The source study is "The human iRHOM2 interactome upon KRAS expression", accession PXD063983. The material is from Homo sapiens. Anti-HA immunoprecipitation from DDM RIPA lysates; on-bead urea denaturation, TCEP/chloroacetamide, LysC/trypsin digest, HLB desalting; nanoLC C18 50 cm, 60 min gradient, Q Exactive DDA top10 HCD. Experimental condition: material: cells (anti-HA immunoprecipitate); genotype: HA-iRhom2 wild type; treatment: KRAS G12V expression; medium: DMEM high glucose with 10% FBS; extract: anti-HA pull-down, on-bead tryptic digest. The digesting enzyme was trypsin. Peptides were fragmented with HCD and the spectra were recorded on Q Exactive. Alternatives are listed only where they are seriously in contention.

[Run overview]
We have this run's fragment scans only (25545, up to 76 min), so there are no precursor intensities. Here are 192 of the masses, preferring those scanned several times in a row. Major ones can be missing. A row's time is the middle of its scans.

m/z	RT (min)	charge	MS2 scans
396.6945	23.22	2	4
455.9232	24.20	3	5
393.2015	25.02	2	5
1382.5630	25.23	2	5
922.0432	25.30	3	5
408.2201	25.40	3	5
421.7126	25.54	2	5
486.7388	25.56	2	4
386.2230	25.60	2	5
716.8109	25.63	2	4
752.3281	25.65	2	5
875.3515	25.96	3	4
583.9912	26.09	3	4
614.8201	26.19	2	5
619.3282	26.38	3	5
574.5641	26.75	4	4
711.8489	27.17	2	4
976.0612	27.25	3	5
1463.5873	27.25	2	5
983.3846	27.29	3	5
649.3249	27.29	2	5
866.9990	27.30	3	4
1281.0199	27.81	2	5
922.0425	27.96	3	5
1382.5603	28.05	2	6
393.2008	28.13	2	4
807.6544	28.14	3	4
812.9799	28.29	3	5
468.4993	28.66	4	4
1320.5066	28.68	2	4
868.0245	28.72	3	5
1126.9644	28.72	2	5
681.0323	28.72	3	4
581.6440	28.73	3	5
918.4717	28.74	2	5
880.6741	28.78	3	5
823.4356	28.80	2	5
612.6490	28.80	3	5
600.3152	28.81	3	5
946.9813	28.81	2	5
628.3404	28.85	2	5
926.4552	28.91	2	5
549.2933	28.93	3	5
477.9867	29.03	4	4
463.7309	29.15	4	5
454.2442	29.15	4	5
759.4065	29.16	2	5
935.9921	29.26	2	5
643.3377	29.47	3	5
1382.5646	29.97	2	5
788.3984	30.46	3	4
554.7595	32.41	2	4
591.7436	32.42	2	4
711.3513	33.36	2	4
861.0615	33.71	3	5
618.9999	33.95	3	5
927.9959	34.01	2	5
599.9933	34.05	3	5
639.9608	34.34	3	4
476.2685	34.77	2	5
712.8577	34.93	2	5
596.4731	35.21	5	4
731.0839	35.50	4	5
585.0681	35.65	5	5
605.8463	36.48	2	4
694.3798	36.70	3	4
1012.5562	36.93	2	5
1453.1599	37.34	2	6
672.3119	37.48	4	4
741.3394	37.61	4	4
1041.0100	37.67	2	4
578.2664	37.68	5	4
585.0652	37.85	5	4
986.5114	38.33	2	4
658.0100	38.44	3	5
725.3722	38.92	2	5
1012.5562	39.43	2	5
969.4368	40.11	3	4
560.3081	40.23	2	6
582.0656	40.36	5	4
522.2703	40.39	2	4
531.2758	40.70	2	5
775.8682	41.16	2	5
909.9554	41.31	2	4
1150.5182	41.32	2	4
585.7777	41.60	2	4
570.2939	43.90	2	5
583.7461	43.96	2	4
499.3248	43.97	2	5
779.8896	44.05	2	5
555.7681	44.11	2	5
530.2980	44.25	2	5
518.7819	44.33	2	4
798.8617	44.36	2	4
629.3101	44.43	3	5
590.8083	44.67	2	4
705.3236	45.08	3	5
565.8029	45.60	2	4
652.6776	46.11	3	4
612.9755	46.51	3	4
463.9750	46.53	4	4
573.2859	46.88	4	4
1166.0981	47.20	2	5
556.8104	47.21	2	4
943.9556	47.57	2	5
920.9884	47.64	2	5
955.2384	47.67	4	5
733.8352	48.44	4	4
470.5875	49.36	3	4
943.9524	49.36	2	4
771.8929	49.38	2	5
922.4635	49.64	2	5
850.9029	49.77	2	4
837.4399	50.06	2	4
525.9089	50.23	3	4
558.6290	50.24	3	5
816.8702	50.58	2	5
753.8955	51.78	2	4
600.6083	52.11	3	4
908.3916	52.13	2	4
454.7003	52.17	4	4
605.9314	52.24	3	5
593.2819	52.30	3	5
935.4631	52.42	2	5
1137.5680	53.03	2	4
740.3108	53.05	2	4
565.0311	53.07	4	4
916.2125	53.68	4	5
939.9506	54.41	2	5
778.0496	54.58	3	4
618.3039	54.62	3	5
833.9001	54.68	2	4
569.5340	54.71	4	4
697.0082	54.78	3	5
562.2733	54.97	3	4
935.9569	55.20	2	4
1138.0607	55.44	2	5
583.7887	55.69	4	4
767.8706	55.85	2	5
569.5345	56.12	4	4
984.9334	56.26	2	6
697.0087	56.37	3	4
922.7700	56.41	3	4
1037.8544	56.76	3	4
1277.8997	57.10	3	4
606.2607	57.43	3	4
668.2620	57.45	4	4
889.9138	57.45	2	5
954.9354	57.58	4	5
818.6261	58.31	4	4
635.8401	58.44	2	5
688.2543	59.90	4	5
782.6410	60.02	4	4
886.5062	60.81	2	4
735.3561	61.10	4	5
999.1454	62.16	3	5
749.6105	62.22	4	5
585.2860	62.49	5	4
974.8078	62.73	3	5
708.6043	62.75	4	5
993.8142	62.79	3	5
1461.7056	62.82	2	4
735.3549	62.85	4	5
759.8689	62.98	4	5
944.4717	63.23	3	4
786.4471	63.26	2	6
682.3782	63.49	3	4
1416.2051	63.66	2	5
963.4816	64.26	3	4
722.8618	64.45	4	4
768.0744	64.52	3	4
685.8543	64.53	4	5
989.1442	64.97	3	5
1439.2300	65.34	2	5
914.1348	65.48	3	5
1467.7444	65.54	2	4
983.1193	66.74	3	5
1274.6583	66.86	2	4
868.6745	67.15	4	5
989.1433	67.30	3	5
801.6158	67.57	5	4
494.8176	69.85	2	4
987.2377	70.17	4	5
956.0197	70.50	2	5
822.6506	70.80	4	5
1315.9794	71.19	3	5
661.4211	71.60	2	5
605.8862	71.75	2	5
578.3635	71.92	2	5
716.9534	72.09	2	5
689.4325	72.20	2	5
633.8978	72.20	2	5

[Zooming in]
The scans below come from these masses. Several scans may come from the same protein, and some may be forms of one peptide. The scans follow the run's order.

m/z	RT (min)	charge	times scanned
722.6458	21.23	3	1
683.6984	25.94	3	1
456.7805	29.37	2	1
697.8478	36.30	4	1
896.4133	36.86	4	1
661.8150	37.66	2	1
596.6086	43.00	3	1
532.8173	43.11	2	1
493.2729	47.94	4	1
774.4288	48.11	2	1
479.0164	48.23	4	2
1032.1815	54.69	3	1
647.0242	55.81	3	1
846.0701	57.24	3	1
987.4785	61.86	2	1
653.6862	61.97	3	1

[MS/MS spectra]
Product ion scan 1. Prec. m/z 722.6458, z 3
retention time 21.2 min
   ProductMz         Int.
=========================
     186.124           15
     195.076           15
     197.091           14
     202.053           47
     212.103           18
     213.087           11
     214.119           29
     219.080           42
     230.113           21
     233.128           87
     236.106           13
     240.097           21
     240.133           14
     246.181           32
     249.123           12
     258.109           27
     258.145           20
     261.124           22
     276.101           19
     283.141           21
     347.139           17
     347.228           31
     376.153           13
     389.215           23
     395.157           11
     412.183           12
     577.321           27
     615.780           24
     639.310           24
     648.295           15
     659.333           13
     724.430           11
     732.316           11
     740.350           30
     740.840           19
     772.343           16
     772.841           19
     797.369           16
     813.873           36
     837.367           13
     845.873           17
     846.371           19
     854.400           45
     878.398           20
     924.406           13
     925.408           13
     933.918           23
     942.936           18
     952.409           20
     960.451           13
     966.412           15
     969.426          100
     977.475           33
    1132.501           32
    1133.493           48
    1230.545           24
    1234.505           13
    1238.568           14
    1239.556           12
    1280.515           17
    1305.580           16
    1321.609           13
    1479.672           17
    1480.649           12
Proposed peptide: AM[Oxidation]QEFGTM[Oxidation]C[Carbamidomethyl]TERDTETVK
Chance of being right: 99%
Interpreted peaks: b2 (219.080); y14-CH4SO²⁺ (813.873); y8 (977.475); y2 (246.181); y3 (347.228); y5 (577.321); b3-CH4SO (283.141); y13²⁺ M+1 (772.841); y14²⁺ M+1 (846.371); b3 (347.139); y13-CH4SO (1479.672); y14²⁺ (845.873); y13²⁺ (772.343); y10 (1238.568); y14-NH3²⁺ (837.367); y8-NH3 (960.451); y11-CH4SO (1321.609); b4-CH4SO (412.183)

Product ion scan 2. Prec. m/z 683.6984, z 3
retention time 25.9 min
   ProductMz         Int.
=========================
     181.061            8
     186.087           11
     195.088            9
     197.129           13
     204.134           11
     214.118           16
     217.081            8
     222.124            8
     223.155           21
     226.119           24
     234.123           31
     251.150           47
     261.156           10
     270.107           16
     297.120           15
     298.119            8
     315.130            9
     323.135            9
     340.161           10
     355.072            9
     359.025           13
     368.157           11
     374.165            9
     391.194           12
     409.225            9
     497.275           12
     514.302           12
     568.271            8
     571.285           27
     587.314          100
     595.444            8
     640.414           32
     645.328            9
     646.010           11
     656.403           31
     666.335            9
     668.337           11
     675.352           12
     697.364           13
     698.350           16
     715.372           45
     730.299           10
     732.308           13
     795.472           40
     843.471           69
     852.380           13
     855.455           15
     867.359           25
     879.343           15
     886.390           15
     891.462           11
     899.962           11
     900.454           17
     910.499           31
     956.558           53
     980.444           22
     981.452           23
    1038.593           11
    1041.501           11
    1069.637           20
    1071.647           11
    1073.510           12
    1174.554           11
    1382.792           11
Proposed peptide: IHGTEEGQQILKQPVSER
Chance of being right: 99%
Interpreted peaks: y5 (587.314); y7 (843.471); y8 (956.558); b2 (251.150); y6 (715.372); int(QP) (226.119); b9 M+1 (981.452); b9 (980.444); a2 (223.155); y9 (1069.637); y6-NH3 (698.350); int(EGQ-H2O) (297.120); int(PV) (197.129); b8 (852.380); y6-H2O (697.364); y3 (391.194); y16²⁺ (899.962); int(GQ) (186.087); y16-NH3²⁺ (891.462); y12 (1382.792); b4 (409.225); y3-NH3 (374.165); int(EGQ) (315.130); int(HG) (195.088); int(SE) (217.081)

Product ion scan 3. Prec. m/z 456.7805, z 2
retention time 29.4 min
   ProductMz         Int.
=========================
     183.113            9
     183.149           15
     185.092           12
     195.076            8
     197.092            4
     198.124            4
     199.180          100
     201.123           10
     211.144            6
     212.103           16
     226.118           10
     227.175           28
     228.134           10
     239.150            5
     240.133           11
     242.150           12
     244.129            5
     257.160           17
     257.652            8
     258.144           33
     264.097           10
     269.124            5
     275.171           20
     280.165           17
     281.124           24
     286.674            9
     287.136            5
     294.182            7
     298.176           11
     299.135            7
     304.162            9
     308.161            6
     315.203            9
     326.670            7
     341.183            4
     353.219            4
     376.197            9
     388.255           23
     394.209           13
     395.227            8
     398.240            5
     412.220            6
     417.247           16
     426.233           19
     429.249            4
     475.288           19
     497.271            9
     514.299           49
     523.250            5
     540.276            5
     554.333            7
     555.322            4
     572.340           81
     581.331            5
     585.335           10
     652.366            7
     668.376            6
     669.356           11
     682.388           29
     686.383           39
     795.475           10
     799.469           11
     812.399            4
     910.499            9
Proposed peptide: LLNPSLQK
Chance of being right: 99%
Interpreted peaks: a2 (199.180); y5 (572.340); y6 (686.383); y2-NH3 (258.144); b2 (227.175); int(NPS-H2O) (281.124); y3 (388.255); y2 (275.171); int(PSLQ) (426.233); y4 (475.288); y2-H2O (257.160); int(PSL-H2O) (280.165); int(NP) (212.103); int(PS) (185.092); int(LQ) (242.150); y6-NH3 (669.356); int(PSL) (298.176); y7 (799.469); int(LN) (228.134); int(SL) (201.123); y5²⁺ (286.674); int(SL-H2O) (183.113); y5-H2O (554.333); int(NPS) (299.135); y6-H2O (668.376); int(LNPS) (412.220)

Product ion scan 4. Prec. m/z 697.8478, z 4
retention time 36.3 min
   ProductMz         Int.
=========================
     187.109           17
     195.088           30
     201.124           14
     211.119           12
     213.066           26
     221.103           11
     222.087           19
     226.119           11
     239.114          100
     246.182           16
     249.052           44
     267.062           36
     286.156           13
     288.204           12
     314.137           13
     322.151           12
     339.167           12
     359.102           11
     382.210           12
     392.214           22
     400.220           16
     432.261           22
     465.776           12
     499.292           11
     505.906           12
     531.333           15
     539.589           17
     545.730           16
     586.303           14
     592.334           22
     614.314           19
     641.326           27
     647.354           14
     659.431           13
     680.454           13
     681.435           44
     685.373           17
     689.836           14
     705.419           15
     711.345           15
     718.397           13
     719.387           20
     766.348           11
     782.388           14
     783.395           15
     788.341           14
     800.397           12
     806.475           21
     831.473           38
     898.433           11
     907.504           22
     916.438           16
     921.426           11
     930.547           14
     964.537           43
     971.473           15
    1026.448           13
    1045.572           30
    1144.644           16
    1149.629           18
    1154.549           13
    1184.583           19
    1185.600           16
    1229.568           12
Proposed peptide: THM[Oxidation]SSC[Carbamidomethyl]RVDKPSEIVDVGDKVWVK
Chance of being right: 99%
Interpreted peaks: b2 (239.114); y7 (831.473); y9 (1045.572); y3 (432.261); y16²⁺ (907.504); y12-NH3²⁺ (685.373); int(VGDK) (400.220); y2 (246.182); b9²⁺ (545.730); y10 (1144.644); y4 (531.333); y8 (930.547); b9-CH4SO (1026.448); y5 (659.431); b10-CH4SO (1154.549); int(PSE) (314.137); a2 (211.119); y8²⁺ (465.776); y10³⁺ (382.210); b3-CH4SO (322.151); b2-H2O (221.103); b13²⁺ (766.348); b16-NH3²⁺ (921.426)

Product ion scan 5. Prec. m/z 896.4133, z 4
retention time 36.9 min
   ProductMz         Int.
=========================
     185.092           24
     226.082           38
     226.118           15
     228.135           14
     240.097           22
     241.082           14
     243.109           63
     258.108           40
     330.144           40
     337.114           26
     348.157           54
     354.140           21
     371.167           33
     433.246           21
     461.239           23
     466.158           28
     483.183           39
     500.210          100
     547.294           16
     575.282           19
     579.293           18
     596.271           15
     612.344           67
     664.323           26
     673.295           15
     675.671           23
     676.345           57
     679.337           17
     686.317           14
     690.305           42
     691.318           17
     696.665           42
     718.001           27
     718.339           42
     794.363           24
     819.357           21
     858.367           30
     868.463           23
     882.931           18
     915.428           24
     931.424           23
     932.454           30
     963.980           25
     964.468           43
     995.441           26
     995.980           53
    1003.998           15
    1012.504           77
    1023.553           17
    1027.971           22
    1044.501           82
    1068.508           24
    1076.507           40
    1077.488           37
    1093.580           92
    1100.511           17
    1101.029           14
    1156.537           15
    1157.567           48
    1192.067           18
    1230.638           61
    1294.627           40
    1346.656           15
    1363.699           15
Proposed peptide: NQQEIPSYLNDEPPEGSM[Oxidation]KDHPQQQPGM[Oxidation]LSR
Chance of being right: 90%
Interpreted peaks: b4 (500.210); y10-CH4SO (1093.580); y19-CH4SO²⁺ (1044.501); y6-CH4SO (612.344); b2 (243.109); y11-CH4SO (1230.638); y6 (676.345); int(PSY) (348.157); y10 (1157.567); y19³⁺ M+1 (718.339); int(PSYLND) (690.305); y11 (1294.627); y19²⁺ (1076.507); int(PSY-H2O) (330.144); b4-NH3 (483.183); b2-NH3 (226.082); b3 (371.167); y8 (932.454); y19³⁺ (718.001); y8-NH3 (915.428); y8-CH4SO (868.463); int(IPSY) (461.239); y18²⁺ (1027.971); b3-NH3 (354.140); int(PSYLN) (575.282); y5 (579.293); b5-NH3 (596.271)

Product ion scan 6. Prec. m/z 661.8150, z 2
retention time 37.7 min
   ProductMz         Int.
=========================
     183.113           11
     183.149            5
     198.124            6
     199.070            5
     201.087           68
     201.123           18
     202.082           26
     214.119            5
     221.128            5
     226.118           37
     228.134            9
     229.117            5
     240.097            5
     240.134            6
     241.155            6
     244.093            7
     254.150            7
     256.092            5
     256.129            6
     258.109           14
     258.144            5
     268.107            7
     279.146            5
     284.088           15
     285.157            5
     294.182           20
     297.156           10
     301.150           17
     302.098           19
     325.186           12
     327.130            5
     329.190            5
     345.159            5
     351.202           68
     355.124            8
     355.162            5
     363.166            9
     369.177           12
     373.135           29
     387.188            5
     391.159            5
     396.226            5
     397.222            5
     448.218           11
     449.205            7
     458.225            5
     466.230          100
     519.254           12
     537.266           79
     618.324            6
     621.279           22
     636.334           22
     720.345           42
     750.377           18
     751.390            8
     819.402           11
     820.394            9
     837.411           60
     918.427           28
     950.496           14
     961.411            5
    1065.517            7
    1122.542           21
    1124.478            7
Proposed peptide: AEGDISNVAN[Deamidated]GFK
Chance of being right: 99%
Interpreted peaks: y4 (466.230); y5 (537.266); b2 (201.087); y3 (351.202); y8 (837.411); b4 (373.135); int(SN) (202.082); y6 (636.334); y11 (1122.542); y2 (294.182); int(EGD) (302.098); int(IS) (201.123); y7 (750.377); int(SNV) (301.150); int(EGD-H2O) (284.088); b3 (258.109); y9 (950.496); y4-H2O (448.218); int(IS-H2O) (183.113); y8-H2O (819.402); b4-H2O (355.124); int(AN[Deamidated]G) (244.093); y10 (1065.517); y4-NH3 (449.205); int(NVA) (285.157); b3-H2O (240.097); int(AN[Deamidated]GF) (391.159); int(NV) (214.119); int(DI) (229.117)

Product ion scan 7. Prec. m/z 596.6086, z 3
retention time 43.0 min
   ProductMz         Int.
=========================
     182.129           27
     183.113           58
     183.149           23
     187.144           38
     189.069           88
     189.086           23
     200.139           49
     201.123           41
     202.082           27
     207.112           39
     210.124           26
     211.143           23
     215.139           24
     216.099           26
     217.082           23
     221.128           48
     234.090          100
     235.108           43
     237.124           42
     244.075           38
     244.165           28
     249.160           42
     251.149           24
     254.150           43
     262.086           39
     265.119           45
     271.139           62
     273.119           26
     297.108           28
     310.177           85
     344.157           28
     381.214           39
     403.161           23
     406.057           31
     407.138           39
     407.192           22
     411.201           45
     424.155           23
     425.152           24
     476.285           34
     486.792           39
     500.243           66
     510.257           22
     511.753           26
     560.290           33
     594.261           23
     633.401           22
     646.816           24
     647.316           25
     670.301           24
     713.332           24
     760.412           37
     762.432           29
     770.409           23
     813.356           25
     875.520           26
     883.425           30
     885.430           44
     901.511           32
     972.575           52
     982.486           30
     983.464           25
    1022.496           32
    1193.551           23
Proposed peptide: C[Carbamidomethyl]TYAVGNHDFIEAYK
Chance of being right: 99%
Interpreted peaks: a2 (234.090); y2 (310.177); int(VGN) (271.139); y7 (885.430); b3-H2O (407.138); b2 (262.086); y3 (381.214); b2-H2O (244.075); y8 (1022.496); y8²⁺ (511.753); y11²⁺ M+1 (647.316); y11²⁺ (646.816); b3 (425.152); y6 (770.409); y10 (1193.551); y4 (510.257)

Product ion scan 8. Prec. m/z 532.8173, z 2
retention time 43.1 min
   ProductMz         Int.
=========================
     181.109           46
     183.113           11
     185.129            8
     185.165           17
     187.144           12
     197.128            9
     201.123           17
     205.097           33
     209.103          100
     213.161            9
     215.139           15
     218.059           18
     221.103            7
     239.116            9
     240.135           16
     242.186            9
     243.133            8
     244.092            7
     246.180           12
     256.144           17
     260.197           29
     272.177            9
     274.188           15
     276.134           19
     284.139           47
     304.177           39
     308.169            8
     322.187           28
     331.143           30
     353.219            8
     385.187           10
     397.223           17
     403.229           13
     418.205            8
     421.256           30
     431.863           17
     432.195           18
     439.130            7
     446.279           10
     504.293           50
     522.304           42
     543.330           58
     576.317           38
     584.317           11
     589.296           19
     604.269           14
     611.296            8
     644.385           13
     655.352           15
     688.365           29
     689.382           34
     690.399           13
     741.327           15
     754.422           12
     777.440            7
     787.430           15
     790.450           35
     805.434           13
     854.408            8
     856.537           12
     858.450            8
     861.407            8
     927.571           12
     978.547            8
Proposed peptide: HALVTPWLK
Chance of being right: 99%
Interpreted peaks: b2 (209.103); y4 (543.330); b5-H2O (504.293); int(PW) (284.139); a2 (181.109); b5 (522.304); b3-H2O (304.177); b4 (421.256); y2 (260.197); b3 (322.187); int(PWL) (397.223); int(PW-CO) (256.144); int(VT) (201.123); int(LV-CO) (185.165); b7-H2O (787.430); b7 (805.434); y8 (927.571); y7 (856.537); int(VT-H2O) (183.113); y3 (446.279); int(TPW) (385.187); y2-H2O (242.186); int(LV) (213.161); int(AL) (185.129); a7 (777.440)

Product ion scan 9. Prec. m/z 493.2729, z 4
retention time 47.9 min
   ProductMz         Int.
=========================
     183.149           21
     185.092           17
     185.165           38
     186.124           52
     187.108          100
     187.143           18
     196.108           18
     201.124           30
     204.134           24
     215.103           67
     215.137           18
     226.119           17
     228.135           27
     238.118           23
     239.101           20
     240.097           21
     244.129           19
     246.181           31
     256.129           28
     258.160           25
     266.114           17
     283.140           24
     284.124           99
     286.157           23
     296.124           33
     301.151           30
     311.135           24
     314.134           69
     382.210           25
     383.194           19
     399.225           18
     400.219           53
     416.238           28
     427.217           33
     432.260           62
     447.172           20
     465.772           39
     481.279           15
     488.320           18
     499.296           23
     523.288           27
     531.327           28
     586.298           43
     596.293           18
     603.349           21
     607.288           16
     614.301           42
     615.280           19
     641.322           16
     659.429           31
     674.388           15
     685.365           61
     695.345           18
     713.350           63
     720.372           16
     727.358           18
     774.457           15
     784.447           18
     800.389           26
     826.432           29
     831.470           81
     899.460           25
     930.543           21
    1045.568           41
Against scan 4, the neutral mass is about 818.30 Da lighter. Recurring here: that scan's y2, y3, y4, y5, y7, y8, y8²⁺ and y9.
Proposed peptide: VDK[Carbamidomethyl]PSEIVDVGDKVWVK
Chance of being right: 70%
Interpreted peaks: a2 (187.108); y7 (831.470); int(PSE) (314.134); b2 (215.103); b6 (713.350); y3 (432.260); y12-NH3²⁺ (685.365); b3 (400.219); y9 (1045.568); y8²⁺ (465.772); int(PSE-H2O) (296.124); int(PSEI) (427.217); y2 (246.181); y5 (659.429); int(DK[Carbamidomethyl]) (301.151); b7 (826.432); y7²⁺ (416.238); y4 (531.327); y9²⁺ (523.288); int(VW-CO) (258.160); int(VW) (286.157); y8 (930.543); b3-NH3 (383.194); int(DK) (244.129); b6-H2O (695.345); int(PS) (185.092); b13²⁺ (720.372); y6 (774.457)

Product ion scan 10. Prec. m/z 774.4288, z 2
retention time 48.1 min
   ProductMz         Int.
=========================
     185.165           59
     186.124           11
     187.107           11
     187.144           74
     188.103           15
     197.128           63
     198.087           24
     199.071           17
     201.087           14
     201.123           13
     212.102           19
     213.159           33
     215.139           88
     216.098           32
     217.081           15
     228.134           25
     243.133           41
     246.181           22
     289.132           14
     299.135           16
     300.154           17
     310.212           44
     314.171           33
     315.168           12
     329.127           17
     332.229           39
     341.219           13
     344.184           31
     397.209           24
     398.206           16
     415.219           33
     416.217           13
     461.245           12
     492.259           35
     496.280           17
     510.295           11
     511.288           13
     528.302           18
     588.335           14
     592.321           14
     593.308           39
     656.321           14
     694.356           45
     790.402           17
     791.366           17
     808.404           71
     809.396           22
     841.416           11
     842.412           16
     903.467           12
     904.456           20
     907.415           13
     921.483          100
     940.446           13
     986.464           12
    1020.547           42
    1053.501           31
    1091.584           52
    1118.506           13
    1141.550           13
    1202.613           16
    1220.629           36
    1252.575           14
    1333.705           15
Proposed peptide: ITLEAVLNTTC[Carbamidomethyl]KK[Carbamidomethyl]
Chance of being right: 65%
Other candidates: ITLEAVLNTTC[Carbamidomethyl]K[Carbamidomethyl]K [10%]
Localization is not certain.
Interpreted peaks under the best match: y7 (921.483); b2 (215.139); a2 (187.144); y6 (808.404); b2-H2O (197.128); int(VL-CO) (185.165); y9 (1091.584); y5 (694.356); b3-H2O (310.212); y8 (1020.547); int(LE) (243.133); y2 (332.229); y4 (593.308); y10 (1220.629); y3 (492.259); int(TLEA) (415.219); int(VL) (213.159); int(LEA) (314.171); int(NT) (216.098); int(TLE) (344.184); int(LN) (228.134); int(NT-H2O) (198.087); y7-NH3 (904.456); b5 (528.302); y6-NH3 (791.366); int(EAV) (300.154); y10-H2O (1202.613); int(NT-CO) (188.103); y11 (1333.705); int(EA) (201.087); int(C[Carbamidomethyl]K) (289.132); y7²⁺ (461.245); y7-H2O (903.467); y1-NH3 (187.107); b5-H2O (510.295); y1-H2O (186.124)

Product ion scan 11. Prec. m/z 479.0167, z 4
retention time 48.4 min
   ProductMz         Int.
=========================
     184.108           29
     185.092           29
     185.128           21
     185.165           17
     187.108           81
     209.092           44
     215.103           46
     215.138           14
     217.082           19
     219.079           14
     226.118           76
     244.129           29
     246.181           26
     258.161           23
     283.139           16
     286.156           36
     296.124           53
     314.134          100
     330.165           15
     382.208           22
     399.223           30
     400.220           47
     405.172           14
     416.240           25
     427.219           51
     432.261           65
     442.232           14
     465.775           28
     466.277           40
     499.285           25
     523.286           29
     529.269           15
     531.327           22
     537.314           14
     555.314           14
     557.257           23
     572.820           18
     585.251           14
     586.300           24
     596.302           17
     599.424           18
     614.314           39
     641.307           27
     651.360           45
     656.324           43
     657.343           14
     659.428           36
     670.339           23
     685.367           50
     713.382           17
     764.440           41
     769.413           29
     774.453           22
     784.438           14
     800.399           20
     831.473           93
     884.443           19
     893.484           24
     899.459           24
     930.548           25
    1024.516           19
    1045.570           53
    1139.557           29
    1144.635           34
Compared with scan 4, the neutral mass is about 875.32 Da lighter. Recurring here: scan 4's y3, y4, y5, y7, y8, y8²⁺, y9 and y10.
Proposed peptide: VDKPSEIVDVGDKVWVK
Chance of being right: 99%
Interpreted peaks: int(PSE) (314.134); y7 (831.473); a2 (187.108); y3 (432.261); int(PSE-H2O) (296.124); y9 (1045.570); int(PSEI) (427.219); y12-NH3²⁺ (685.367); int(VGDK) (400.220); b2 (215.103); b6 (656.324); y5 (659.428); y10 (1144.635); b7 (769.413); y9²⁺ (523.286); y8²⁺ (465.775); y2 (246.181); y8 (930.548); y7²⁺ (416.240); y6 (774.453); y4 (531.327); y10²⁺ (572.820); int(SEI) (330.165); int(KPSE) (442.232)

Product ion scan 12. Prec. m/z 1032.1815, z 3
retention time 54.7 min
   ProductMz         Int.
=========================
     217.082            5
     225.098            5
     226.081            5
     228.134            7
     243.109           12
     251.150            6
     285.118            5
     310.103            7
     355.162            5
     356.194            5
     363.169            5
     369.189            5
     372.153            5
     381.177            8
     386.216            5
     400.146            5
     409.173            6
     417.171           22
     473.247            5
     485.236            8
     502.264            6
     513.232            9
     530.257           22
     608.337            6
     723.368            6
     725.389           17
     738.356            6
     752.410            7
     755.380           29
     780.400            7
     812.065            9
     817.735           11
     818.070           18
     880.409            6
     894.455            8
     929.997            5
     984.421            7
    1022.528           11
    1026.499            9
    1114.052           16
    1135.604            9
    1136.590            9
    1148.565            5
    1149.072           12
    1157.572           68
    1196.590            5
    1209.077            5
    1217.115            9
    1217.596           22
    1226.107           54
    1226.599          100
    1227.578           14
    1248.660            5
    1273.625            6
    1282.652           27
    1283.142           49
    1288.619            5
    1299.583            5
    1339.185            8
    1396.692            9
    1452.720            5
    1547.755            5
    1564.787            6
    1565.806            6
Proposed peptide: no peptide assigned

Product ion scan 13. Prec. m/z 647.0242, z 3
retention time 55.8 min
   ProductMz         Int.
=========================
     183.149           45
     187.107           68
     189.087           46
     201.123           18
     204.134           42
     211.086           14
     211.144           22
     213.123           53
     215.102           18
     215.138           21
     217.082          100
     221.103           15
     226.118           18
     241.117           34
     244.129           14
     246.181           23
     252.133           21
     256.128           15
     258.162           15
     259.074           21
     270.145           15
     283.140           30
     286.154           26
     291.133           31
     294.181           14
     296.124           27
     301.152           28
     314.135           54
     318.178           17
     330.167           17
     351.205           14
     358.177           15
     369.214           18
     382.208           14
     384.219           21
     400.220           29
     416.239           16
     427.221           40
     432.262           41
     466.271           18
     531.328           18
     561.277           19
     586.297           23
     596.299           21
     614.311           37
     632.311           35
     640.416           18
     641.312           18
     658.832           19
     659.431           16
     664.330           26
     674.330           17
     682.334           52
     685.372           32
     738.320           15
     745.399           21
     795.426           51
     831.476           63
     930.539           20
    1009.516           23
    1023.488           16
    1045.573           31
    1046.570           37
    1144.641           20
Against scan 11, the neutral mass is about 26.01 Da heavier. The peaks in common include that scan's y3, y4, y5, y7, y7²⁺, y8, y9 and y10. Moved by the same mass: that scan's b2 to 241.117, b6 to 682.334, b7 to 795.426.
Proposed peptide: [Delta:H(2)C(2)]-VDKPSEIVDVGDKVWVK
Chance of being right: 85%
Interpreted peaks: y7 (831.476); int(PSE) (314.135); a2 (213.123); b6 (682.334); b7 (795.426); y3 (432.262); int(PSEI) (427.221); y9 M+1 (1046.570); b12-NH3²⁺ (632.311); b2 (241.117); y12-NH3²⁺ (685.372); y9 (1045.573); int(VGDK) (400.220); int(GDK) (301.152); int(PSE-H2O) (296.124); b6-H2O (664.330); b9 (1009.516); y2 (246.181); b14-H2O²⁺ (745.399); y8 (930.539); y10 (1144.641); b4 (466.271); y4 (531.328); int(PSEIVD) (641.312); b3 (369.214); int(SEI) (330.167); y5 (659.431); y7²⁺ (416.239); b3-H2O (351.205)

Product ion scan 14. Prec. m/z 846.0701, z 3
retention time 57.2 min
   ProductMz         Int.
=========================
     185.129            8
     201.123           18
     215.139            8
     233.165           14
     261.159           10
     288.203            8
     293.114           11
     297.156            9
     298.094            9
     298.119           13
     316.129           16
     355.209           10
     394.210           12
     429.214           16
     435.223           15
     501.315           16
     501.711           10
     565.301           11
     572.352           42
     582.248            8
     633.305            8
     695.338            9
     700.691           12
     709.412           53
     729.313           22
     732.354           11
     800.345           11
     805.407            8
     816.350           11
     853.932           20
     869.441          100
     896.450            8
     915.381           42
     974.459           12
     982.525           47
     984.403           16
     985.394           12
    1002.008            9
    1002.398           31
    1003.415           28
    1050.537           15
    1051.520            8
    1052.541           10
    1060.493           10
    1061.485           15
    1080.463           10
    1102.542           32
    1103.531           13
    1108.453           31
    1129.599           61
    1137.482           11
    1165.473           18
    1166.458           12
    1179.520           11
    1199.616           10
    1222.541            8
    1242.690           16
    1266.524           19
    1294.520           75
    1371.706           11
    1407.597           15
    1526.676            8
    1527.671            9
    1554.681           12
Proposed peptide: ADARQEEDSYEIFIC[Carbamidomethyl]HANVIR
Chance of being right: 99%
Interpreted peaks: y7 (869.441); b11 (1294.520); y9 (1129.599); y6 (709.412); y8 (982.525); y5 (572.352); b8 (915.381); a11 (1266.524); b10 (1165.473); b9-H2O (984.403); y4 (501.315); y10 (1242.690); y7²⁺ (435.223); b12 (1407.597); int(IF-CO) (233.165); b13 (1554.681); b9-NH3 (985.394); b7 (800.345); y9²⁺ (565.301); int(YE) (293.114); y11 (1371.706); a10 (1137.482); b9²⁺ (501.711); int(IF) (261.159); y6²⁺ (355.209); a13 M+1 (1527.671); y2 (288.203); a13 (1526.676)

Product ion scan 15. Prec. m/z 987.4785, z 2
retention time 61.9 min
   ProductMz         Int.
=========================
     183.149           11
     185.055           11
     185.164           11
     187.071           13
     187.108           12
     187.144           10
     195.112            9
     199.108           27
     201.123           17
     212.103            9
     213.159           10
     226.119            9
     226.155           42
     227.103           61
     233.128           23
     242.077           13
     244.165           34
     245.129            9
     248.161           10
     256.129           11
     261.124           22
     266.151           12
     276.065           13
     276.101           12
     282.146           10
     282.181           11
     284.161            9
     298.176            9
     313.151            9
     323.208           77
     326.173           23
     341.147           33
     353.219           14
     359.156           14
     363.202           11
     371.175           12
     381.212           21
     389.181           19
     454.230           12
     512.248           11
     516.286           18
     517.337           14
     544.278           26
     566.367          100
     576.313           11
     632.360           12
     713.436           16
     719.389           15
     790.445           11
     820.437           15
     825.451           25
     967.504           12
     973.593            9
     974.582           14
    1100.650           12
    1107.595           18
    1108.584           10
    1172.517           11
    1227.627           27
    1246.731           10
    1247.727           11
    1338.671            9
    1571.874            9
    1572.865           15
Proposed peptide: DAATIM[Oxidation]QPYFTSN[Deamidated]GLVTK
Chance of being right: 99%
Interpreted peaks: b4-H2O (341.147); y11 (1227.627); y7 (719.389); y8 (820.437); y5 (517.337); b4 (359.156); b2 (187.071); y9 (967.504); y6 (632.360); b5-H2O (454.230); y2 (248.161); y12-NH3 (1338.671)

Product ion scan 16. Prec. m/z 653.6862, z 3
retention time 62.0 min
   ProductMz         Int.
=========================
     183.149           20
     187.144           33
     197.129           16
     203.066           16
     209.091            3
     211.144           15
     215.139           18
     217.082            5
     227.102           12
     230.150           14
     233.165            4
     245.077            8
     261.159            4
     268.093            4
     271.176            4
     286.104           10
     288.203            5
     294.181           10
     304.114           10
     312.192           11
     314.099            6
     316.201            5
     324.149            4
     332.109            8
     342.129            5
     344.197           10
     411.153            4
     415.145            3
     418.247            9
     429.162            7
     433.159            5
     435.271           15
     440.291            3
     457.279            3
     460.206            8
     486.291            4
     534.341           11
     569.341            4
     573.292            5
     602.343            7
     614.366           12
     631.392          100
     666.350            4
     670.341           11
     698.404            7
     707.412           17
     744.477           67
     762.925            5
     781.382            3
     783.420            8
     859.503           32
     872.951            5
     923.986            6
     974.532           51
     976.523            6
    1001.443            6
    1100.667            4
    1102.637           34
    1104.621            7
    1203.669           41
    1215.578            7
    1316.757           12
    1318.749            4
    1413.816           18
Proposed peptide: ITSDEPLTKDDIPVFLR
Chance of being right: 99%
Interpreted peaks: y5 (631.392); y6 (744.477); y8 (974.532); y10 (1203.669); y9 (1102.637); a2 (187.144); y7 (859.503); int(PL-CO) (183.149); b2 (215.139); y12 (1413.816); y12²⁺ (707.412); b2-H2O (197.129); int(SD) (203.066); int(PL) (211.144); y3 (435.271); int(TK) (230.150); y5-NH3 (614.366); y11 (1316.757); int(EP) (227.102); y4 (534.341); int(PLTKDD) (670.341); int(PLT) (312.192); int(PLT-H2O) (294.181); int(TSD-H2O) (286.104); int(TSD) (304.114); int(PVF) (344.197); y3-NH3 (418.247); int(DE) (245.077); int(SDE) (332.109); int(TKDD) (460.206); y12-H2O²⁺ (698.404); b11 (1215.578); int(SDEP) (429.162); y10²⁺ (602.343); int(SDE-H2O) (314.099); y13-H2O²⁺ (762.925); int(TSDE) (433.159); y5²⁺ (316.201); y15²⁺ (872.951); int(DEP) (342.129); y2 (288.203); int(DE-CO) (217.082); int(FL-CO) (233.165); y2-NH3 (271.176); int(FL) (261.159); int(EP-H2O) (209.091); int(IPVF) (457.279)

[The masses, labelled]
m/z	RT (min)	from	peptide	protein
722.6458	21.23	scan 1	AM[Oxidation]QEFGTM[Oxidation]C[Carbamidomethyl]TERDTETVK	LTN1
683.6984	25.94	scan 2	IHGTEEGQQILKQPVSER	NUMA1
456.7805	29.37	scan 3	LLNPSLQK	XPO5
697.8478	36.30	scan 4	THM[Oxidation]SSC[Carbamidomethyl]RVDKPSEIVDVGDKVWVK	ZCCHC17
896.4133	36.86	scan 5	NQQEIPSYLNDEPPEGSM[Oxidation]KDHPQQQPGM[Oxidation]LSR	TMEM263
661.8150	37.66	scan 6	AEGDISNVAN[Deamidated]GFK	ATXN10
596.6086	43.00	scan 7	C[Carbamidomethyl]TYAVGNHDFIEAYK	PCID2
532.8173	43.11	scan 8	HALVTPWLK	LTN1
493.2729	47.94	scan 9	VDK[Carbamidomethyl]PSEIVDVGDKVWVK (uncertain)	ZCCHC17, if the peptide is right
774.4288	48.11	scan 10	ITLEAVLNTTC[Carbamidomethyl]KK[Carbamidomethyl] (uncertain)	ZCCHC17, if the peptide is right
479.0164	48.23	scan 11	VDKPSEIVDVGDKVWVK	ZCCHC17
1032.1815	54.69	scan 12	unknown	-
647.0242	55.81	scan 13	[Delta:H(2)C(2)]-VDKPSEIVDVGDKVWVK	ZCCHC17
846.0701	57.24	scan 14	ADARQEEDSYEIFIC[Carbamidomethyl]HANVIR	PGAM5
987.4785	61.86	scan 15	DAATIM[Oxidation]QPYFTSN[Deamidated]GLVTK	DYNC1H1
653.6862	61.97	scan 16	ITSDEPLTKDDIPVFLR	ATXN10

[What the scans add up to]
- Scans 1 and 8: 2 peptides of E3 ubiquitin-protein ligase listerin (LTN1, O94822). These scans cover residues 83-100 and 729-737 of its 1766 residues.
- Scans 4, 11 and 13: 2 peptides of Zinc finger CCHC domain-containing protein 17 (ZCCHC17, Q9NP64). These scans cover residues 47-70 of its 241 residues. Scans 9 and 10 may belong here too.
- Scans 6 and 16: 2 peptides of Ataxin-10 (ATXN10, Q9UBB4). These scans cover residues 254-270 and 359-371 of its 475 residues.